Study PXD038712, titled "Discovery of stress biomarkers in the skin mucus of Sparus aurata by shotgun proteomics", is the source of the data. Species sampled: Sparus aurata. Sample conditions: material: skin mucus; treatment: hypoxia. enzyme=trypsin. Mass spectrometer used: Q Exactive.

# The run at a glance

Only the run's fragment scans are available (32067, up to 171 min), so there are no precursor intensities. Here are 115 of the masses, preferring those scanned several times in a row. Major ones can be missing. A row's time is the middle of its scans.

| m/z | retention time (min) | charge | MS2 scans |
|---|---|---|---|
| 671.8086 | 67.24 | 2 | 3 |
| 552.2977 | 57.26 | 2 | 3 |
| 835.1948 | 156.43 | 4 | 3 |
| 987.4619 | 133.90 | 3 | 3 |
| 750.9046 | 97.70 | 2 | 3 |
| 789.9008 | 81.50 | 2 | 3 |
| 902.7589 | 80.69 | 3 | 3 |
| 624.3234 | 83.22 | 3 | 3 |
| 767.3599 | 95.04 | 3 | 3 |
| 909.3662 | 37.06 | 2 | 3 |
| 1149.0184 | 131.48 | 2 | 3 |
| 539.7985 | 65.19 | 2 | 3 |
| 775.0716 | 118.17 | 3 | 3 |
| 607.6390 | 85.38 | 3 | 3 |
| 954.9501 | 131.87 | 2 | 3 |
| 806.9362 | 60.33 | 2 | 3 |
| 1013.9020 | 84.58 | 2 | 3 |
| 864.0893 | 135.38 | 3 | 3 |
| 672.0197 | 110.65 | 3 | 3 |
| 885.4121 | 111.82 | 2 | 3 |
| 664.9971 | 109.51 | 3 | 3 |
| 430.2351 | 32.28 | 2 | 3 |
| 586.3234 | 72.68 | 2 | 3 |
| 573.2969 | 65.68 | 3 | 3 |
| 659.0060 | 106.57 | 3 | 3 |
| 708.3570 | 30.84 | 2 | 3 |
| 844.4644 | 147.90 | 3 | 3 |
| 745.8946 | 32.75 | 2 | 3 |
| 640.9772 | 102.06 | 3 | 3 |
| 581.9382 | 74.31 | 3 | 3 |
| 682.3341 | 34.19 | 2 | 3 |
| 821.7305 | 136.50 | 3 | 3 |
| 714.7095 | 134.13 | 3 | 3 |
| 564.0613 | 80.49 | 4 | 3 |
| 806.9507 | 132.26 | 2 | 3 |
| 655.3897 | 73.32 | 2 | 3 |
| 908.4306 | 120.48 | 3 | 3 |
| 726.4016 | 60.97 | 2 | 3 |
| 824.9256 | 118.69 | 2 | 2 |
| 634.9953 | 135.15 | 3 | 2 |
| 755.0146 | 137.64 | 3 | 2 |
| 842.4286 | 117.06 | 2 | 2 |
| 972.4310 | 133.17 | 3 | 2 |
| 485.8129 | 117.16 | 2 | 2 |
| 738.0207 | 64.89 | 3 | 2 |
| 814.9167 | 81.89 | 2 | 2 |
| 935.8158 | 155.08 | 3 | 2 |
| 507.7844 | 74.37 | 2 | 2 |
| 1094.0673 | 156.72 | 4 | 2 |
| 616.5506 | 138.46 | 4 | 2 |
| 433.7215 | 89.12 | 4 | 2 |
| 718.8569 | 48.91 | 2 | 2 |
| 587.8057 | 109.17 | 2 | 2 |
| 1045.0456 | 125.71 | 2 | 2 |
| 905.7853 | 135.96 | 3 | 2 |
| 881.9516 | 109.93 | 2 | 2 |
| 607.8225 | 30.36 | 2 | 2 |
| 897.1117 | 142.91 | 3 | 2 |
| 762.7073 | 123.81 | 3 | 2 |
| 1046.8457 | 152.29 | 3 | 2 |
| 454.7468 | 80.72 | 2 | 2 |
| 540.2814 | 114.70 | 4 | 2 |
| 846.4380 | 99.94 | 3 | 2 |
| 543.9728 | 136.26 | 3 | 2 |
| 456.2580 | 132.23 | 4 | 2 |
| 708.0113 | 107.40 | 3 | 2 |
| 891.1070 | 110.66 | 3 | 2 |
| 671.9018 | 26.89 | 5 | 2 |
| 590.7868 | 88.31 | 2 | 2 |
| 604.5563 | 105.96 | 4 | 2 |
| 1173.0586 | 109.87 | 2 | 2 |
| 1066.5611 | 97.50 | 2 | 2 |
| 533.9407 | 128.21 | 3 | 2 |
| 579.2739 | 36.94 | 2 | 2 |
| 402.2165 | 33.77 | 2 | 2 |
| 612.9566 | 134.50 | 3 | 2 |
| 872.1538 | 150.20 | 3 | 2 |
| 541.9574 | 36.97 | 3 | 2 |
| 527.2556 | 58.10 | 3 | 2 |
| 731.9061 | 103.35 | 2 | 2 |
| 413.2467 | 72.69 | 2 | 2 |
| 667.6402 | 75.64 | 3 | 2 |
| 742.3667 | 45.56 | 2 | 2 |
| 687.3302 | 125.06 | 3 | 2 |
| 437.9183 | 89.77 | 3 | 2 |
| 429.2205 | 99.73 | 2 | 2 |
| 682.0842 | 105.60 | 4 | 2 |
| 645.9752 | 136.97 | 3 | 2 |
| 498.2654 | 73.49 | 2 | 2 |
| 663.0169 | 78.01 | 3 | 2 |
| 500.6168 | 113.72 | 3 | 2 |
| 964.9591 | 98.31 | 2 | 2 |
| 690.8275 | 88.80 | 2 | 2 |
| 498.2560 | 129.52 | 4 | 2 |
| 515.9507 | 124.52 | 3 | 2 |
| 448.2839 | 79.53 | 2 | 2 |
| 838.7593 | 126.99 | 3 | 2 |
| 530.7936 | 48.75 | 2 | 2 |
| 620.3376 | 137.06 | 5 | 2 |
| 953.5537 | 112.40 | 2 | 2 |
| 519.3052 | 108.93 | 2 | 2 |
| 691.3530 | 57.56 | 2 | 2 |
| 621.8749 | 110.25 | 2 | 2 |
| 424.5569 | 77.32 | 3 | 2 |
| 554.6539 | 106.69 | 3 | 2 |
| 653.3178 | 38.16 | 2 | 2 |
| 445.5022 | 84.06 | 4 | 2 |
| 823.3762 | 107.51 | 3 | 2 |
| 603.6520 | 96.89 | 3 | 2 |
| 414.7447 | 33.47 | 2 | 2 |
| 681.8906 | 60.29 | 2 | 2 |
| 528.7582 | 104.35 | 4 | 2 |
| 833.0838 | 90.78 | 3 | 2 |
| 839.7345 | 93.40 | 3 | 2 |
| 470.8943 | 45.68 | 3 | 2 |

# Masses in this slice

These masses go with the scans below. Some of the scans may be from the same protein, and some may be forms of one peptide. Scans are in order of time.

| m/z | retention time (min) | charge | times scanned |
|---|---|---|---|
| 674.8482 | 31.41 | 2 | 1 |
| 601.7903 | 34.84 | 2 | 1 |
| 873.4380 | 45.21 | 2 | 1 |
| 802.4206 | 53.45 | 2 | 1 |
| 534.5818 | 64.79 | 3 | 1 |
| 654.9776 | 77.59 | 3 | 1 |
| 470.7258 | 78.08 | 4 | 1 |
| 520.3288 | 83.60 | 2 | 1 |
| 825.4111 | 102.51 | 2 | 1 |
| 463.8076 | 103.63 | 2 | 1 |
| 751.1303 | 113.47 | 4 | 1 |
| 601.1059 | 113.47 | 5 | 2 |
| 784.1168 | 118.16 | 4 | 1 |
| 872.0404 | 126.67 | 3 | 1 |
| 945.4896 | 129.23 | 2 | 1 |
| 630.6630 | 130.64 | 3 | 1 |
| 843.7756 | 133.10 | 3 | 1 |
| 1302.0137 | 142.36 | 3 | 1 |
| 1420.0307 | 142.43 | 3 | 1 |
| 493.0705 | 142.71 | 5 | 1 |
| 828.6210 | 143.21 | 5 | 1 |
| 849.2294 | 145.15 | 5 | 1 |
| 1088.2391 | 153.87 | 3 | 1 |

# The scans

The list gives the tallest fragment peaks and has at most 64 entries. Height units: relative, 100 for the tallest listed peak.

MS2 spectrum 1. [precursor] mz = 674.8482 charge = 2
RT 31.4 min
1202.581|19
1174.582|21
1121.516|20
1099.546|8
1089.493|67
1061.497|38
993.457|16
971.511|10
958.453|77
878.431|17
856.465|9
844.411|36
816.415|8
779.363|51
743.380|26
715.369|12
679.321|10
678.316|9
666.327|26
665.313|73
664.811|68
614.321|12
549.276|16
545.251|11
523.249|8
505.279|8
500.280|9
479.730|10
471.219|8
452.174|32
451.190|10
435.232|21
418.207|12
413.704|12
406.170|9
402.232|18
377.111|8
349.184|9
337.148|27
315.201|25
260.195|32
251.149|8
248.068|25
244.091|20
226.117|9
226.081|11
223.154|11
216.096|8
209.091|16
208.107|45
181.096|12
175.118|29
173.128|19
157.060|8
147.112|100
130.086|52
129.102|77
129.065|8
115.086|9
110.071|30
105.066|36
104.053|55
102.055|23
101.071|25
Best match: RLTENTENMIK - high
From: Tripartite motif containing 25 (LOC115588165, A0A671TF13)
Peak annotations: 102.06 immonium E | 104.05 immonium M | 129.10 y1-18 | 130.09 y1-17 | 147.11 y1 | 260.20 y2 | 349.18 b6-18^2+ | 413.70 b7-18^2+ | 471.22 b8-17^2+ | 479.73 b8^2+ | 500.28 b4 | 505.28 y4 | 545.25 b9^2+ | 614.32 b5 | 666.33 precursor-17^2+ | 715.37 b6 | 816.42 a7 | 844.41 b7 | 958.45 b8 | 1061.50 a9 | 1089.49 b9 | 1174.58 a10 | 1202.58 b10
Likely also present: SC[Carbamidomethyl]ENLGHFSPAK, charge 2, m/z 673.81; its peaks: 248.07 b2 | 315.20 y3 | 377.11 b3 | 402.23 y4 | 743.38 y7 | 856.47 y8 | 1099.55 y10

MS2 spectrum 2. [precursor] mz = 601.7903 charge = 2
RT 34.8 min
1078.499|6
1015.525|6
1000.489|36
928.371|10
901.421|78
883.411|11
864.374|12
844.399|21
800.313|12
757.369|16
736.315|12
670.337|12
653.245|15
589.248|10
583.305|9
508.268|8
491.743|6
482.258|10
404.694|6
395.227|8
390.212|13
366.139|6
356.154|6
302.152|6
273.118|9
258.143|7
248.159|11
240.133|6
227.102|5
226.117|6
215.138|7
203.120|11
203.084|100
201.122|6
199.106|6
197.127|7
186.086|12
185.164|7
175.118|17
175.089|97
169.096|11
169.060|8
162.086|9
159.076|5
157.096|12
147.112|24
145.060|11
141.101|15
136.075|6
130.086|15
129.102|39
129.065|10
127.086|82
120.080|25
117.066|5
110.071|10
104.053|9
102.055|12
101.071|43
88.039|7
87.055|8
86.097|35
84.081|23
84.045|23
Best match: AMVGSSSTSFTK - high
From: G domain-containing protein (ifi44g, A0A671V6D9)
Peak annotations: 84.08 immonium K-17 | 104.05 immonium M | 117.07 internal GS-28 | 120.08 immonium F | 129.10 y1-18 | 130.09 y1-17 | 145.06 internal GS | 147.11 y1 | 157.10 internal VG | 175.09 a2 | 203.08 b2 | 248.16 y2 | 302.15 b3 | 395.23 y3 | 482.26 y4 | 491.74 y10-18^2+ | 583.31 y5 | 670.34 y6 | 757.37 y7 | 844.40 y8 | 883.41 y9-18 | 901.42 y9 | 1000.49 y10

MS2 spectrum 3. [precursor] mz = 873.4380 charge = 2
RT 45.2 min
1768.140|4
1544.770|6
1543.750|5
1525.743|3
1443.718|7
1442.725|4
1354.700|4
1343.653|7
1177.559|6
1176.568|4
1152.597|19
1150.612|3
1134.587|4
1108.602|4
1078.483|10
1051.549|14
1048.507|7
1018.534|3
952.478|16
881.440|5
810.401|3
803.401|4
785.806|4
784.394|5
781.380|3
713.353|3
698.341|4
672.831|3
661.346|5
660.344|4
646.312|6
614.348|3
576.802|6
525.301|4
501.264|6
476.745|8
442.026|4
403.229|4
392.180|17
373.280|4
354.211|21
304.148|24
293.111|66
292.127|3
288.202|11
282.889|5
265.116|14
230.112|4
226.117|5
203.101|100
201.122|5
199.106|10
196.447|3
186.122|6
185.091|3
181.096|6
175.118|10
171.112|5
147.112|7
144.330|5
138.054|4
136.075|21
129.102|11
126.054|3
Best match: YEVPAGKPSQGSAAVTPS - fairly high
From: 4'-phosphopantetheine phosphatase (PANK4, A0A671U3F7)
Peak annotations: 136.08 immonium Y | 171.11 internal AV | 181.10 internal TP-18 | 185.09 y2-18 | 186.12 internal GK | 199.11 internal TP | 201.12 internal VT | 203.10 y2 | 226.12 internal PAG | 230.11 internal SAA | 265.12 a2 | 293.11 b2 | 304.15 y3 | 354.21 internal PAGK | 392.18 b3 | 713.35 b15-17^2+ | 1343.65 b14 | 1354.70 y15 | 1442.73 b15 | 1443.72 b15 isotope | 1525.74 b16-18

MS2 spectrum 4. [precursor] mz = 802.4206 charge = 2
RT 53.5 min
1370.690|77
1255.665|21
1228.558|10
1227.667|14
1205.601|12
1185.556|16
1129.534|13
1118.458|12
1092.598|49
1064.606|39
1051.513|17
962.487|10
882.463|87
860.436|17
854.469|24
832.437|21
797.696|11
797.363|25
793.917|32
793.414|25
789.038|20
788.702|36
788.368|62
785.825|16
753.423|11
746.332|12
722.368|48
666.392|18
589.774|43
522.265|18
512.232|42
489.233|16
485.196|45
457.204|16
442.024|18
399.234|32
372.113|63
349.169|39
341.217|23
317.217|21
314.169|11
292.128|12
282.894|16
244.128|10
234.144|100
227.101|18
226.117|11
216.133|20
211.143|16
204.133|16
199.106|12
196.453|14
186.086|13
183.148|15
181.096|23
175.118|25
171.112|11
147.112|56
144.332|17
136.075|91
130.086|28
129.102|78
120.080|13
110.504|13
Best match: RLEPAVSEPIYDSK - high
From: Nuclear factor kappa B subunit 1 (NFKB1, A0A671UFB7)
Peak annotations: 129.10 y1-18 | 130.09 y1-17 | 136.08 immonium Y | 147.11 y1 | 171.11 internal AV | 183.15 internal PI-28 | 199.11 internal EP-28 | 211.14 internal PI | 216.13 y2-18 | 227.10 internal EP | 234.14 y2 | 349.17 y3 | 399.23 b3 | 489.23 internal PIYD | 512.23 y4 | 666.39 b6 | 722.37 y6 | 753.42 b7 | 793.41 precursor-18^2+ | 793.92 precursor-18^2+ isotope | 854.47 a8 | 882.46 b8 | 962.49 b9-17 | 1064.61 a10 | 1092.60 b10 | 1205.60 y11 | 1227.67 a11 | 1255.67 b11 | 1370.69 b12

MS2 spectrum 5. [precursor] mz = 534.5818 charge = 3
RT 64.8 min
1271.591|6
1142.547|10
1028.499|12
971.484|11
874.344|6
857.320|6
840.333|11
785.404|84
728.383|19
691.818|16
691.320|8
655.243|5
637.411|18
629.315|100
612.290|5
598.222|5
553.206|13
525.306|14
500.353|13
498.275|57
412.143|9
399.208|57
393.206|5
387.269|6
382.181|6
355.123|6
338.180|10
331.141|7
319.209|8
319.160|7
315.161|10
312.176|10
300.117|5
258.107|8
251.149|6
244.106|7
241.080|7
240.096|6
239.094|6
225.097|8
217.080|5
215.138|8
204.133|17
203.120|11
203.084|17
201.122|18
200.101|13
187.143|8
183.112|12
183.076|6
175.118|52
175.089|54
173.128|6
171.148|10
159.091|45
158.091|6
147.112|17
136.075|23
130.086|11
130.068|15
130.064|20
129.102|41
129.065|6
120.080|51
Best match: MAQENGWGVMVSHR - high
From: phosphopyruvate hydratase (eno1b, A0A671XLL4)
Peak annotations: 158.09 y1-17 | 159.09 immonium W | 175.09 a2 | 175.12 y1 | 200.10 internal AQ | 203.08 b2 | 225.10 internal SH | 240.10 internal QE-18 | 244.11 internal GW | 258.11 internal QE | 312.18 y2 | 315.16 y5^2+ | 331.14 b3 | 382.18 y3-17 | 393.21 y7^2+ | 399.21 y3 | 498.28 y4 | 612.29 y5-17 | 629.32 y5 | 691.32 y12-18^2+ | 691.82 y12-17^2+ | 728.38 y6 | 785.40 y7 | 857.32 b8-17 | 874.34 b8 | 971.48 y8 | 1028.50 y9 | 1142.55 y10 | 1271.59 y11

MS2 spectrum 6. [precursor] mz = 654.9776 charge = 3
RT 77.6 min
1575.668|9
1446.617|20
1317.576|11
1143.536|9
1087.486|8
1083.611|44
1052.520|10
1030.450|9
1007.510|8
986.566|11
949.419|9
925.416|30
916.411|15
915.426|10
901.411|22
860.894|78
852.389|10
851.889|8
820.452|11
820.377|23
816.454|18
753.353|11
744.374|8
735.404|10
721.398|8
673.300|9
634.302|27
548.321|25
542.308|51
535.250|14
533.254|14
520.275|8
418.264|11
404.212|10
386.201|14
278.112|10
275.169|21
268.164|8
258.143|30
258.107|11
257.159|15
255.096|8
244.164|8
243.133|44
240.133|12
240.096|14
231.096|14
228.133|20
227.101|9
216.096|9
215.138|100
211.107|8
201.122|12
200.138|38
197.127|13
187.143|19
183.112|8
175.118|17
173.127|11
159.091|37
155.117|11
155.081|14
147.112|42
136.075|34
Best match: LESQWRDVEWTEEQK - high
From: G domain-containing protein (ifi44g, A0A671V6D9)
Peak annotations: 147.11 y1 | 159.09 immonium W | 215.14 a2 | 216.10 internal SQ | 231.10 internal TE | 240.10 internal EQ-18 | 243.13 b2 | 257.16 y2-18 | 258.11 internal EQ | 258.14 y2-17 | 275.17 y2 | 386.20 y3-18 | 404.21 y3 | 533.25 y4 | 634.30 y5 | 753.35 y11^2+ | 820.38 y6 | 851.89 y13-18^2+ | 852.39 y13-17^2+ | 860.89 y13^2+ | 915.43 b7 | 916.41 y14-18^2+ | 925.42 y14^2+ | 949.42 y7 | 1143.54 b9

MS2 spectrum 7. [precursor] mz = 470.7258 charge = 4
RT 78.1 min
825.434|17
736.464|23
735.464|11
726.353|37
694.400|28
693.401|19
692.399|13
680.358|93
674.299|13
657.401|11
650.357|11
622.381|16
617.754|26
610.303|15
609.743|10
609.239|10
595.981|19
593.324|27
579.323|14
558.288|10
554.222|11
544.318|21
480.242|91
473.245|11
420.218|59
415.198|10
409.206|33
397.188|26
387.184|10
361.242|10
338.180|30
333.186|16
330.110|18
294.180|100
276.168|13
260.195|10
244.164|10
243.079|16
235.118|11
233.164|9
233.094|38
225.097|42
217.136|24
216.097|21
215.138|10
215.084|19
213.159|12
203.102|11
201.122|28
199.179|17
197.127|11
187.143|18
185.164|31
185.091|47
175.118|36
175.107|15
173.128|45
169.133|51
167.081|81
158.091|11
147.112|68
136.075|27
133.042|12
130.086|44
Best match: SHLLNC[Carbamidomethyl]C[Carbamidomethyl]PHDILSGTR - high
From: LUC7-like (S. cerevisiae) (LUC7L, A0A671WAA6)
Peak annotations: 133.04 immonium C(cam) | 158.09 y1-17 | 175.12 y1 | 225.10 b2 | 276.17 y2 | 333.19 y3 | 338.18 b3 | 420.22 y4 | 609.24 b10-17^2+ | 609.74 b10-17^2+ isotope | 617.75 b10^2+ | 674.30 b11^2+

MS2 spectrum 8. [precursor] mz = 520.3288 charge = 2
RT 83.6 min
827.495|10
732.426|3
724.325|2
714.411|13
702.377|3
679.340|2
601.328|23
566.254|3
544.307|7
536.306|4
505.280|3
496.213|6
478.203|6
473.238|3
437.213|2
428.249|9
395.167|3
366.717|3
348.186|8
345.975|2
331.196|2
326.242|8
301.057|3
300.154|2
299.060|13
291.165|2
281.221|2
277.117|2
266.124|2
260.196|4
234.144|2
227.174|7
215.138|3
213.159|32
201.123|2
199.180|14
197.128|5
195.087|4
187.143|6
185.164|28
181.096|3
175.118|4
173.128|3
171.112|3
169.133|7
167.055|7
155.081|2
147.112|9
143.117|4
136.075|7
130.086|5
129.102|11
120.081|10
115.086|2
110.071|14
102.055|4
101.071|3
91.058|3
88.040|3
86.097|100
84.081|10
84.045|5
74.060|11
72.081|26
Best match: VLLLGPVGSGK - high
From: G domain-containing protein (ifi44g, A0A671V6D9)
Peak annotations: 72.08 immonium V | 84.08 immonium K-17 | 86.10 immonium L/I | 129.10 y1-18 | 130.09 y1-17 | 143.12 internal LG-28 | 147.11 y1 | 155.08 internal GP | 169.13 internal PV-28 | 171.11 internal LG | 185.16 a2 | 197.13 internal PV | 199.18 internal LL-28 | 213.16 b2 | 227.17 internal LL | 291.17 y3 | 326.24 b3 | 348.19 y4 | 544.31 y6 | 601.33 y7 | 714.41 y8 | 827.50 y9

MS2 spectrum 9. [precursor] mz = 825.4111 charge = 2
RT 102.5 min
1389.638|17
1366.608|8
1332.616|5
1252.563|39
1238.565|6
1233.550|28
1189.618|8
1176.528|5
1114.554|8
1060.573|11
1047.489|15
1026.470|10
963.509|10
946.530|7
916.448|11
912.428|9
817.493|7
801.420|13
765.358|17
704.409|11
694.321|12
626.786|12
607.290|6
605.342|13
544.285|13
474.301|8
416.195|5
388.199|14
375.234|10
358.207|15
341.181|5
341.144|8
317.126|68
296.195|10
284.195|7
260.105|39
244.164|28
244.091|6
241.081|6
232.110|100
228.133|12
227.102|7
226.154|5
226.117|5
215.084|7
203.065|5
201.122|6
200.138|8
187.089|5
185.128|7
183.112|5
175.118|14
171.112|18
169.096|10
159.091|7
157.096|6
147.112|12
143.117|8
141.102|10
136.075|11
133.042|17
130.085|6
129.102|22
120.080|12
Best match: VAINPENFASGFNNR - fairly high
From: Uncharacterized oxidoreductase YjmC-like (LOC115587339, A0A671UD72)
Peak annotations: 120.08 immonium F | 143.12 a2 | 171.11 b2 | 175.12 y1 | 284.20 b3 | 607.29 y5 | 626.79 y11^2+ | 694.32 y6 | 765.36 y7 | 912.43 y8 | 1026.47 y9 | 1252.56 y11 | 1366.61 y12

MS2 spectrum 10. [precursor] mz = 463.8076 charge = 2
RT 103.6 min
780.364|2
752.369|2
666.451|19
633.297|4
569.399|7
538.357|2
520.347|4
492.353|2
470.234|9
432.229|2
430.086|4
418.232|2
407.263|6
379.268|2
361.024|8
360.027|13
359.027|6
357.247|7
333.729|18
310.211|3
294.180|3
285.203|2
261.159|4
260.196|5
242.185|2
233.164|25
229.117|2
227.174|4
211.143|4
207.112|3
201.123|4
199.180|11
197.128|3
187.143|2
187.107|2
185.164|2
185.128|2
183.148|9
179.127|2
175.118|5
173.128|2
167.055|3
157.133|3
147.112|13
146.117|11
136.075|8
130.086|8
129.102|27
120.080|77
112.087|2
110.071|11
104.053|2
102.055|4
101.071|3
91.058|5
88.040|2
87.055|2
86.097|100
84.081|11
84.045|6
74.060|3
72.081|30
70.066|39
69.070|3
Best match: IVPPLIFK - medium
From: Mitochondrial ribosomal protein S22 (MRPS22, A0A671VUU2), if the peptide is right
Peak annotations: 70.07 immonium P | 72.08 immonium V | 84.08 immonium K-17 | 86.10 immonium L/I | 120.08 immonium F | 129.10 y1-18 | 130.09 y1-17 | 147.11 y1 | 183.15 internal PL-28 | 185.16 a2 | 197.13 internal VP | 199.18 internal LI-28 | 211.14 internal PL | 227.17 internal LI | 233.16 internal IF-28 | 261.16 internal IF | 294.18 y2 | 310.21 b3 | 379.27 a4 | 407.26 b4 | 492.35 a5 | 520.35 b5

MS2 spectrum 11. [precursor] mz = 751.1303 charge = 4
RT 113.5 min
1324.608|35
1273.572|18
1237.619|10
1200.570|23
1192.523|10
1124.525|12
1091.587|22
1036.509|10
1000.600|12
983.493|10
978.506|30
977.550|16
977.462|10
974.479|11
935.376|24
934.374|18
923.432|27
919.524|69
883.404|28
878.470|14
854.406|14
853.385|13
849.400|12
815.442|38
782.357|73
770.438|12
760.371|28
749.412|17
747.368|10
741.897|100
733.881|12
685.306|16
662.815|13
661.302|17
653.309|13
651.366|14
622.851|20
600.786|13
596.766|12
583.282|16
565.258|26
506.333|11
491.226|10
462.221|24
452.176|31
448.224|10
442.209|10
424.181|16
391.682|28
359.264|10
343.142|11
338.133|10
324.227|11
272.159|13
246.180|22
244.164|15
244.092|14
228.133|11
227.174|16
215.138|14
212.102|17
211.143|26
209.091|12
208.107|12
Best match: ALSDHHVYLEGTLLKPNMVTPGHSC[Carbamidomethyl]PK - fairly high
From: Fructose-bisphosphate aldolase B (aldob, P53447)
Peak annotations: 244.16 y2 | 272.16 b3 | 343.14 internal PNM | 391.68 y7^2+ | 442.21 y8^2+ | 462.22 b8^2+ | 491.23 y4 | 583.28 b10^2+ | 653.31 b12-18^2+ | 661.30 b6 | 685.31 y6 | 760.37 b7 | 782.36 y7 | 883.40 y8 | 923.43 b8 | 974.48 y18-18^2+ | 983.49 y18^2+ | 1036.51 b9 | 1324.61 y12

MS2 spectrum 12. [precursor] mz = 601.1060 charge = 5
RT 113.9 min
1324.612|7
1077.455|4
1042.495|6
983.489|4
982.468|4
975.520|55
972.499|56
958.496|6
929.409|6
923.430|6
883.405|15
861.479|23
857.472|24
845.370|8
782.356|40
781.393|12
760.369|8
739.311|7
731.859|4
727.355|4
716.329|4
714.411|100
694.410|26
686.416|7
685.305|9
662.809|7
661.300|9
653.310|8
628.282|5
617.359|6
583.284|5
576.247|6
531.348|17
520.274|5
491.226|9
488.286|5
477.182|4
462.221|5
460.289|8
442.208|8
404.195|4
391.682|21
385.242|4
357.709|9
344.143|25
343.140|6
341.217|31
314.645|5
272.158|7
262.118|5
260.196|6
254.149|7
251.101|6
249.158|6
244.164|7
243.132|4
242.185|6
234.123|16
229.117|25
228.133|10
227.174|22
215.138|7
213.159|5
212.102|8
Same neutral mass as scan 11, at another charge and at about the same time. Recurring here: that scan's y4, y6, y7, y7^2+, y8, y8^2+, y12 and y18^2+.
Best match: ALSDHHVYLEGTLLKPNMVTPGHSC[Carbamidomethyl]PK - high
From: Fructose-bisphosphate aldolase B (aldob, P53447)
Peak annotations: 244.16 y2 | 254.15 b3-18 | 272.16 b3 | 314.65 y5^2+ | 343.14 internal PNM | 385.24 internal GTLL | 391.68 y7^2+ | 404.20 y3 | 442.21 y8^2+ | 462.22 b8^2+ | 477.18 internal SDHH | 491.23 y4 | 583.28 b10^2+ | 628.28 y5 | 653.31 b12-18^2+ | 661.30 b6 | 662.81 y12^2+ | 685.31 y6 | 760.37 b7 | 782.36 y7 | 883.41 y8 | 923.43 b8 | 982.47 y9 | 983.49 y18^2+ | 1324.61 y12

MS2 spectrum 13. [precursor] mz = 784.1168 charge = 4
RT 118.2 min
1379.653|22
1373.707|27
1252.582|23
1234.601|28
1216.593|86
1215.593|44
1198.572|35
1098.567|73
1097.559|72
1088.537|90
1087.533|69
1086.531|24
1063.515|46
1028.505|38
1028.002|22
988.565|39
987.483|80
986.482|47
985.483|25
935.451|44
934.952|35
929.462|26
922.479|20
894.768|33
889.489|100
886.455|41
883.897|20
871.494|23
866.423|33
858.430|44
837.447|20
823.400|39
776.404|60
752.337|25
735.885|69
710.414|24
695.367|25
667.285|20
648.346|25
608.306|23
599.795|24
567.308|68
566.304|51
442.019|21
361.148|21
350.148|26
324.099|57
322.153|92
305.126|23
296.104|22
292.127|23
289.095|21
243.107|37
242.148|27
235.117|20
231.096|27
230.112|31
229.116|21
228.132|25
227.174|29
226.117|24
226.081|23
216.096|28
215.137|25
Best match: YC[Carbamidomethyl]QSQGGNLASVHSFDEQHVIQTMIQR - fairly high
From: Galactose-specific lectin nattectin-like (LOC115589123, A0A671TQG2)
Peak annotations: 243.11 internal QGG | 296.10 a2 | 324.10 b2 | 648.35 y5 | 776.40 y6 | 866.42 y14^2+ | 889.49 y7 | 894.77 y24^3+ | 934.95 y15^2+ | 935.45 y15^2+ isotope | 1028.00 y17^2+ | 1028.51 y17^2+ isotope | 1063.52 y18^2+

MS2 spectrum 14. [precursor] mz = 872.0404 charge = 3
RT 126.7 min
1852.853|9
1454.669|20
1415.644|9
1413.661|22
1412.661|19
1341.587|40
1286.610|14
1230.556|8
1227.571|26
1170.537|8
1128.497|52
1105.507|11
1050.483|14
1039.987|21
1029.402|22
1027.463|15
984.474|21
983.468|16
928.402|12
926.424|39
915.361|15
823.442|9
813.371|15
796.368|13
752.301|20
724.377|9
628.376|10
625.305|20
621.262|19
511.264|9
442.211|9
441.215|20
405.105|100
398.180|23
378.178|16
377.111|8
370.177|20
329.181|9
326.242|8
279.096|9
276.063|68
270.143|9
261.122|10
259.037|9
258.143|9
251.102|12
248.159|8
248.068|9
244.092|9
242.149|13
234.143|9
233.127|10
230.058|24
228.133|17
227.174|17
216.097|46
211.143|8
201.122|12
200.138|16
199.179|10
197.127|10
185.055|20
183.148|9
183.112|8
Best match: C[Carbamidomethyl]DEMGGIPYHINVVNYMNEC[Carbamidomethyl]AK - high
From: Uncharacterized oxidoreductase YjmC-like (LOC115587339, A0A671UD72)
Peak annotations: 183.15 internal IP-28 | 200.14 y2-18 | 201.12 y2-17 | 211.14 internal IP | 228.13 internal IN | 233.13 internal PY-28 | 244.09 internal NE | 248.07 a2 | 261.12 internal PY | 276.06 b2 | 377.11 a3 | 378.18 y3 | 398.18 internal PYH | 405.11 b3 | 511.26 internal IPYH | 621.26 y5 | 625.31 internal PYHIN | 724.38 internal PYHINV | 752.30 y6 | 796.37 y13^2+ | 915.36 y7 | 926.42 y15^2+ | 1029.40 y8 | 1039.99 y18^2+ | 1105.51 y19^2+ | 1341.59 y11 | 1454.67 y12
Likely also present: TNIGQVTVDMVYGGMR, charge 2, m/z 870.92; its peaks: 216.10 b2 | 329.18 b3 | 813.37 y7 | 928.40 y8 | 1027.46 y9 | 1412.66 y13

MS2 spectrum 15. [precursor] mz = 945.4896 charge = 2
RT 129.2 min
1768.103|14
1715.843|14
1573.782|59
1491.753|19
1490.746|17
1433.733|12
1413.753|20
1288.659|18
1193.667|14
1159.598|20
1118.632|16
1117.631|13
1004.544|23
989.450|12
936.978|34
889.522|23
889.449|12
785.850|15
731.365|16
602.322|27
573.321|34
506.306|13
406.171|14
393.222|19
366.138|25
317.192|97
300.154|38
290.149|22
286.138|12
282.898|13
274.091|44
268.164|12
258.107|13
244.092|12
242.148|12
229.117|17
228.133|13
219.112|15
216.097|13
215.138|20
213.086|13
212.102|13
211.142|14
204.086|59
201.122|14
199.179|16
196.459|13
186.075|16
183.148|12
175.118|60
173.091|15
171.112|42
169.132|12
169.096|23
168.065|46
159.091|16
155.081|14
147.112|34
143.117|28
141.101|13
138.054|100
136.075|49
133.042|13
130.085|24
Best match: YNQILRIEEELGDAAR - fairly high
From: phosphopyruvate hydratase (eno1b, A0A671XLL4)
Peak annotations: 136.08 immonium Y | 175.12 y1 | 244.09 internal GDA | 258.11 internal DAA | 286.14 internal LGD | 300.15 internal ELG | 317.19 y3 | 406.17 b3 | 602.32 y6 | 731.37 y7 | 936.98 precursor-17^2+ | 989.45 y9 | 1159.60 b9 | 1288.66 b10 | 1573.78 b13 | 1715.84 b15

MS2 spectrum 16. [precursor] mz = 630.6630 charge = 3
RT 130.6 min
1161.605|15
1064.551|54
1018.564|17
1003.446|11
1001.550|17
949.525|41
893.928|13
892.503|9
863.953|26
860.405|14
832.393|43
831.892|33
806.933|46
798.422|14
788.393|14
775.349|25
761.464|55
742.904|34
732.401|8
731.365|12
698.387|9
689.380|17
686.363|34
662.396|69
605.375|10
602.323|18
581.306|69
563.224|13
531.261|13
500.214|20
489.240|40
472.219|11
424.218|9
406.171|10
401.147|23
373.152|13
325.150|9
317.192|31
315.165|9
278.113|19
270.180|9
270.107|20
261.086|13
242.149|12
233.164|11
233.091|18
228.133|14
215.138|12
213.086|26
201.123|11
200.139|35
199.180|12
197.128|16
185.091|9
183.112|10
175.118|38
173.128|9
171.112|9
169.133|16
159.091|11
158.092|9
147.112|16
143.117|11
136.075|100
The same neutral mass as scan 15, at another charge. Shared peaks include that scan's b3, y1, y3, y6 and y7.
Best match: YNQILRIEEELGDAAR - high
From: phosphopyruvate hydratase (eno1b, A0A671XLL4)
Peak annotations: 136.08 immonium Y | 158.09 y1-17 | 175.12 y1 | 261.09 b2-17 | 278.11 b2 | 317.19 y3 | 406.17 b3 | 489.24 y5 | 602.32 y6 | 686.36 y12^2+ | 731.37 y7 | 742.90 y13^2+ | 798.42 y14-17^2+ | 806.93 y14^2+ | 860.41 y8 | 863.95 y15^2+
Likely also present: VPDGMVGFIIGR, charge 2, m/z 630.84; its peaks: 197.13 b2 | 500.21 b5 | 605.38 y5 | 662.40 y6 | 761.46 y7 | 892.50 y8 | 949.53 y9 | 1064.55 y10 | 1161.61 y11

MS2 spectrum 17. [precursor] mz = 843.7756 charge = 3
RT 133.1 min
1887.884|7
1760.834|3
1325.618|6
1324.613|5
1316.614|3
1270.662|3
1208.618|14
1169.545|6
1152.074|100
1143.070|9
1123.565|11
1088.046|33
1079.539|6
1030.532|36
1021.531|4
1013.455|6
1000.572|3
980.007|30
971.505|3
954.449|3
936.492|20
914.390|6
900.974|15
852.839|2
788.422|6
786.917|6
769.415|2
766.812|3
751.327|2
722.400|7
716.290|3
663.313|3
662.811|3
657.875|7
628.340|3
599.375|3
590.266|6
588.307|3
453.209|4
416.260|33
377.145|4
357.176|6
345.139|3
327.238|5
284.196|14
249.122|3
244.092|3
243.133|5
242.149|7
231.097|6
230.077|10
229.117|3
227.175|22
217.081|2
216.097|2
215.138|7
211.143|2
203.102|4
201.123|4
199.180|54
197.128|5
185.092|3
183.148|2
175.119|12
Best match: ILGADTSADLEETGRVLSIGDGIAR - high
From: ATP synthase subunit alpha (ATP5F1A, A0A671TPX6)
Peak annotations: 175.12 y1 | 199.18 a2 | 201.12 internal LS | 203.10 internal ET-28 | 215.14 internal LE-28 | 217.08 internal DT | 227.18 b2 | 229.12 internal DL | 230.08 internal GDG | 231.10 internal ET | 242.15 internal LGA | 243.13 internal LE | 244.09 internal GAD | 284.20 b3 | 345.14 internal GADT | 357.18 internal LGAD | 416.26 y4 | 588.31 y6 | 657.88 y13^2+ | 722.40 y14^2+ | 786.92 y15^2+ | 788.42 y8 | 900.97 y17^2+ | 936.49 y18^2+ | 971.51 b19^2+ | 980.01 y19^2+ | 1000.57 y10 | 1021.53 y20-18^2+ | 1030.53 y20^2+ | 1079.54 y21-17^2+ | 1088.05 y21^2+ | 1123.57 y22^2+ | 1143.07 y23-18^2+ | 1152.07 y23^2+ | 1208.62 y24^2+ | 1316.61 b13

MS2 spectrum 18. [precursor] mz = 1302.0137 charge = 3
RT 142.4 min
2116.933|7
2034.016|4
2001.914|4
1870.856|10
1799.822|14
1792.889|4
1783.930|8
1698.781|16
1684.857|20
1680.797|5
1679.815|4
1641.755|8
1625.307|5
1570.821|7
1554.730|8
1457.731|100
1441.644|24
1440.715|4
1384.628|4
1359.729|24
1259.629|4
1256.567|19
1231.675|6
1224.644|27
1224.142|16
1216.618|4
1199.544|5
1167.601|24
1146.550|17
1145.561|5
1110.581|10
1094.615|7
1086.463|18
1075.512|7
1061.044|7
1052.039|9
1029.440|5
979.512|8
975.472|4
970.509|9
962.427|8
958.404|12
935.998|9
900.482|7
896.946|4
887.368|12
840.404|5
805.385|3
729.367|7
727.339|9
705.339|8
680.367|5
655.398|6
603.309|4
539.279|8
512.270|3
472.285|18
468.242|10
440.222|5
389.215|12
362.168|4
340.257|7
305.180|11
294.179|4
Best match: LLIVTDPRADHQPLTEASYVNIPTIALC[Carbamidomethyl]NTDSPLR - high
From: Small ribosomal subunit protein uS2 (rpsa, Q4QY71)
Peak annotations: 340.26 b3 | 440.22 internal DPRA | 472.29 y4 | 512.27 internal PLTEA | 655.40 b6 | 680.37 b12^2+ | 705.34 internal PRADHQ | 729.37 y13^2+ | 900.48 b16^2+ | 936.00 b17^2+ | 962.43 y8 | 970.51 b18-18^2+ | 979.51 b18^2+ | 1052.04 b19-18^2+ | 1061.04 b19^2+ | 1075.51 y9 | 1094.62 b10 | 1110.58 b20^2+ | 1146.55 y10 | 1167.60 b21^2+ | 1224.14 b22^2+ | 1224.64 b22^2+ isotope | 1231.68 b11 | 1259.63 y11 | 1359.73 b12 | 1440.72 y13-17 | 1457.73 y13 | 1570.82 y14 | 1625.31 y29^2+ | 1684.86 y15 | 1783.93 y16 | 2034.02 y18

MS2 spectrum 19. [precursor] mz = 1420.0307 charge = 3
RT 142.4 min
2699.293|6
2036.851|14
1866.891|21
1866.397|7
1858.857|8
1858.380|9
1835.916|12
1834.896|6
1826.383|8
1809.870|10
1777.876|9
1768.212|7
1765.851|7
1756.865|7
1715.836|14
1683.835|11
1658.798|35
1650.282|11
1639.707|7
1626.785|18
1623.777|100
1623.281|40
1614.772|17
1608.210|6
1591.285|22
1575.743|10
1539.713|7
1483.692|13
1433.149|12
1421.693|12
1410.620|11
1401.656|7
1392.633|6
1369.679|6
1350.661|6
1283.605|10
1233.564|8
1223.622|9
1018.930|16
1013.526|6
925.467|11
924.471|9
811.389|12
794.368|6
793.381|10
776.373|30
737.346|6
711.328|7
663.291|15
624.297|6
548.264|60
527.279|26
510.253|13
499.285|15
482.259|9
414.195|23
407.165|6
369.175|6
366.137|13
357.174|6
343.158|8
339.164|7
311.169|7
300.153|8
Best match: AVENINSTIAPALVGQDVSVVEQERIDQMM[Oxidation]LDLDGTENK - low; alternatively AVENINSTIAPALVGQDVSVVEQERIDQM[Oxidation]MLDLDGTENK - low
The site of the modification is ambiguous.
From: phosphopyruvate hydratase (eno1b, A0A671XLL4)
Peak annotations (top candidate): 300.15 b3 | 339.16 internal ENI-18 | 343.16 internal VEN | 357.17 internal ENI | 414.20 b4 | 499.29 a5 | 510.25 b5-17 | 527.28 b5 | 548.26 y5 | 624.30 b6-17 | 663.29 y6 | 711.33 b7-17 | 776.37 y7 | 811.39 b8-18 | 924.47 b9-18 | 925.47 b9-17 | 1013.53 b10 | 1233.56 y21^2+ | 1410.62 y12 | 1433.15 y25^2+ | 1591.29 y29-64^2+ | 1614.77 y29-17^2+ | 1623.28 y29^2+ | 1623.78 y29^2+ isotope | 1626.79 y30-64^2+ | 1650.28 y30-17^2+ | 1658.80 y30^2+ | 1756.87 y32-18^2+ | 1765.85 y32^2+ | 1866.40 y34^2+ | 1866.89 y34^2+ isotope

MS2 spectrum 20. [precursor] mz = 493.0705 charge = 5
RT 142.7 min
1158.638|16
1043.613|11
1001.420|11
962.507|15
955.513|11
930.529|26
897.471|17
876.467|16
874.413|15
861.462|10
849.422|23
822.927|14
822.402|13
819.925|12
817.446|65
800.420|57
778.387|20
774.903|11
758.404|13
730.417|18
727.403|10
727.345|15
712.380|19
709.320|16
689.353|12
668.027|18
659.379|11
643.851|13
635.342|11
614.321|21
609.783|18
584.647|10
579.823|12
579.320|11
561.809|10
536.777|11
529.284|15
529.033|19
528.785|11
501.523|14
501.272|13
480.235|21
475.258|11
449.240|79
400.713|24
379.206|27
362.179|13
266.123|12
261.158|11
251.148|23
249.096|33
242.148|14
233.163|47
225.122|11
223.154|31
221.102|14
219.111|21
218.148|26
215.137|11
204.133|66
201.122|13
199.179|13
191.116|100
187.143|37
Best match: AFLQHILSQHQDLLSAIRADGK - high
From: ATP synthase subunit alpha (ATP5F1A, A0A671TPX6)
Peak annotations: 191.12 a2 | 201.12 internal LS | 204.13 y2 | 219.11 b2 | 223.15 internal HI-28 | 233.16 internal FL-28 | 242.15 internal LQ | 251.15 internal HI | 261.16 internal FL | 266.12 internal QH | 379.21 internal LQH | 400.71 y8-17^2+ | 475.26 y13^3+ | 579.82 y11^2+ | 584.65 y16^3+ | 635.34 y12-17^2+ | 643.85 y12^2+ | 659.38 y6 | 668.03 y18^3+ | 712.38 y13^2+ | 730.42 y7 | 800.42 y8-17 | 817.45 y8 | 819.93 y15^2+ | 876.47 y16^2+ | 930.53 y9 | 1043.61 y10 | 1158.64 y11

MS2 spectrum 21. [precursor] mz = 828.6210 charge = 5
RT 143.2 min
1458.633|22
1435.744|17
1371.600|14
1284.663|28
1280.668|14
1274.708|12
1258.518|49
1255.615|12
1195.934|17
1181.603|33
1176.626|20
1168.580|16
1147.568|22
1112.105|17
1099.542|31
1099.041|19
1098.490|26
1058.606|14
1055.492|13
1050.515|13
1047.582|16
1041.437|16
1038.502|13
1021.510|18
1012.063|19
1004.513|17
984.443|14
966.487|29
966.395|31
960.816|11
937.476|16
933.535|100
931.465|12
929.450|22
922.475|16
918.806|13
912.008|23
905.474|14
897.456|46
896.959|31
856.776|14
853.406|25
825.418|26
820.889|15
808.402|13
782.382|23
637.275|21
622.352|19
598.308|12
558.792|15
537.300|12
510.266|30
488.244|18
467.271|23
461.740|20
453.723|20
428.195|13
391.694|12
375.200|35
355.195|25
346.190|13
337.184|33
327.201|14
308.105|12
Best match: TVPASVPGIC[Carbamidomethyl]FLSGGQSEEEASIHLNAINQVPLHRPWK - fairly high
From: Fructose-bisphosphate aldolase B (aldob, P53447)
Peak annotations: 355.20 internal VPAS | 428.20 internal PGIC[Carbamidomethyl] | 467.27 y7^2+ | 537.30 b6-18 | 856.78 y22^3+ | 912.01 y15^2+ | 933.54 y7 | 937.48 y25^3+ | 966.49 y26^3+ | 1012.06 y17^2+ | 1047.58 y18^2+ | 1112.11 y19^2+ | 1176.63 y20^2+ | 1274.71 y10 | 1284.66 y22^2+

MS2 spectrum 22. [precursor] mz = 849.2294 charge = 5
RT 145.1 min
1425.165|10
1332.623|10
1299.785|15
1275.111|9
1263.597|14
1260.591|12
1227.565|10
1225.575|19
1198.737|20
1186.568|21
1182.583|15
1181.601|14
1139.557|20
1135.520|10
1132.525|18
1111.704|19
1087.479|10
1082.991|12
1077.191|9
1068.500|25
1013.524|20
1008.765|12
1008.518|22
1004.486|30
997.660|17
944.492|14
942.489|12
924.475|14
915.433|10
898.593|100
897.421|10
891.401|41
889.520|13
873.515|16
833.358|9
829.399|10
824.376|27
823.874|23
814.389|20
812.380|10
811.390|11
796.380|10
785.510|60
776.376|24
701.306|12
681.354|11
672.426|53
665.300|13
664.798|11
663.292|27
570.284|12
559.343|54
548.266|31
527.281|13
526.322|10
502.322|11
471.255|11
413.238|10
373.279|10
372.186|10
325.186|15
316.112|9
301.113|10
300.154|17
Best match: AVENINSTIAPALVGQDVSVVEQERIDQMMLDLDGTENK - fairly high
From: phosphopyruvate hydratase (eno1b, A0A671XLL4)
Peak annotations: 300.15 b3 | 301.11 internal GQD | 372.19 y3-18 | 527.28 b5 | 548.27 y5 | 663.29 y6 | 776.38 y7 | 811.39 b8-18 | 812.38 b8-17 | 829.40 b8 | 891.40 y8 | 924.48 b9-18 | 942.49 b9 | 1004.49 y9 | 1013.52 b10 | 1077.19 y29^3+ | 1082.99 y18^2+ | 1132.53 y19^2+ | 1135.52 y10 | 1181.60 b12 | 1225.58 y21^2+ | 1275.11 y22^2+ | 1332.62 y23^2+ | 1425.17 y25^2+

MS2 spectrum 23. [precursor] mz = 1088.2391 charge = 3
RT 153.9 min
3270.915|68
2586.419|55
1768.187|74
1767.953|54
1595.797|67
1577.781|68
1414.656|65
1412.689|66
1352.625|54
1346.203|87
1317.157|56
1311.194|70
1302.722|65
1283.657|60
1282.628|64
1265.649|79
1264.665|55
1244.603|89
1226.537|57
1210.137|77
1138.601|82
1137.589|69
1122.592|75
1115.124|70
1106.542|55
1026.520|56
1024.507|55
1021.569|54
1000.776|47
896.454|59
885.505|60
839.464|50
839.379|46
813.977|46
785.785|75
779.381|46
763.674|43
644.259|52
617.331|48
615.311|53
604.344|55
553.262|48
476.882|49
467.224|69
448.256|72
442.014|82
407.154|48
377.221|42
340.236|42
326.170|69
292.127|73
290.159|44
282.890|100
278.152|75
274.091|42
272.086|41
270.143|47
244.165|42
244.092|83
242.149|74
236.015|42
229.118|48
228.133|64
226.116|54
Best match: not identified

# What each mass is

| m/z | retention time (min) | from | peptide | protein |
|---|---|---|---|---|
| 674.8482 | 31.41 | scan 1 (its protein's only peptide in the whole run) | RLTENTENMIK | Tripartite motif containing 25 (A0A671TF13) (rests on one peptide) |
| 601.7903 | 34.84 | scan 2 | AMVGSSSTSFTK | ifi44g |
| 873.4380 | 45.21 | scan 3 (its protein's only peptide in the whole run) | YEVPAGKPSQGSAAVTPS | PANK4 (rests on one peptide) |
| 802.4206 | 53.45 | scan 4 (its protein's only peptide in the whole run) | RLEPAVSEPIYDSK | NFKB1 (rests on one peptide) |
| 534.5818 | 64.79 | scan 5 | MAQENGWGVMVSHR | eno1b |
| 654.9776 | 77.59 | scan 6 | LESQWRDVEWTEEQK | ifi44g |
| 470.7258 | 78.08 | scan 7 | SHLLNC[Carbamidomethyl]C[Carbamidomethyl]PHDILSGTR | LUC7L |
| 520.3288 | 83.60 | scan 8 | VLLLGPVGSGK | ifi44g |
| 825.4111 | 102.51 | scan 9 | VAINPENFASGFNNR | Uncharacterized oxidoreductase YjmC-like (A0A671UD72) |
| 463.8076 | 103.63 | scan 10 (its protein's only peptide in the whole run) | IVPPLIFK (uncertain) | MRPS22, if the peptide is right (rests on one peptide) |
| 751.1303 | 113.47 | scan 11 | ALSDHHVYLEGTLLKPNMVTPGHSC[Carbamidomethyl]PK | aldob |
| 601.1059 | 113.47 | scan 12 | ALSDHHVYLEGTLLKPNMVTPGHSC[Carbamidomethyl]PK | aldob |
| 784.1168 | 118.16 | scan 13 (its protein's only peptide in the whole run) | YC[Carbamidomethyl]QSQGGNLASVHSFDEQHVIQTMIQR | Galactose-specific lectin nattectin-like (A0A671TQG2) (rests on one peptide) |
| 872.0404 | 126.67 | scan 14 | C[Carbamidomethyl]DEMGGIPYHINVVNYMNEC[Carbamidomethyl]AK | Uncharacterized oxidoreductase YjmC-like (A0A671UD72) |
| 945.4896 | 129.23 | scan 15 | YNQILRIEEELGDAAR | eno1b |
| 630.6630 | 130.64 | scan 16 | YNQILRIEEELGDAAR | eno1b |
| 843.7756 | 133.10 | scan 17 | ILGADTSADLEETGRVLSIGDGIAR | ATP5F1A |
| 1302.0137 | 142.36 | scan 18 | LLIVTDPRADHQPLTEASYVNIPTIALC[Carbamidomethyl]NTDSPLR | rpsa |
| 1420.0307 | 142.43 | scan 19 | AVENINSTIAPALVGQDVSVVEQERIDQMM[Oxidation]LDLDGTENK (site uncertain) | eno1b |
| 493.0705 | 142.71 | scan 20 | AFLQHILSQHQDLLSAIRADGK | ATP5F1A |
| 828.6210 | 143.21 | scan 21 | TVPASVPGIC[Carbamidomethyl]FLSGGQSEEEASIHLNAINQVPLHRPWK | aldob |
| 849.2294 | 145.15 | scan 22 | AVENINSTIAPALVGQDVSVVEQERIDQMMLDLDGTENK | eno1b |
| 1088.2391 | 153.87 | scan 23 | unlabelled | - |

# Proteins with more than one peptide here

- Scans 2, 6 and 8: 3 peptides of G domain-containing protein (ifi44g, A0A671V6D9). These scans cover residues 78-92, 114-124 and 143-154 of its 358 residues.
- Scans 5, 15, 16, 19 and 22: 3 peptides of phosphopyruvate hydratase (eno1b, A0A671XLL4). These scans cover residues 72-110, 366-379 and 414-429 of its 441 residues.
- Scans 9 and 14: 2 peptides of Uncharacterized oxidoreductase YjmC-like (LOC115587339, A0A671UD72). These scans cover residues 277-291 and 325-346 of its 362 residues.
- Scans 11, 12 and 21: 2 peptides of Fructose-bisphosphate aldolase B (aldob, P53447). These scans cover residues 216-242 and 260-297 of its 364 residues.
- Scans 17 and 20: 2 peptides of ATP synthase subunit alpha (ATP5F1A, A0A671TPX6). These scans cover residues 58-82 and 509-530 of its 585 residues.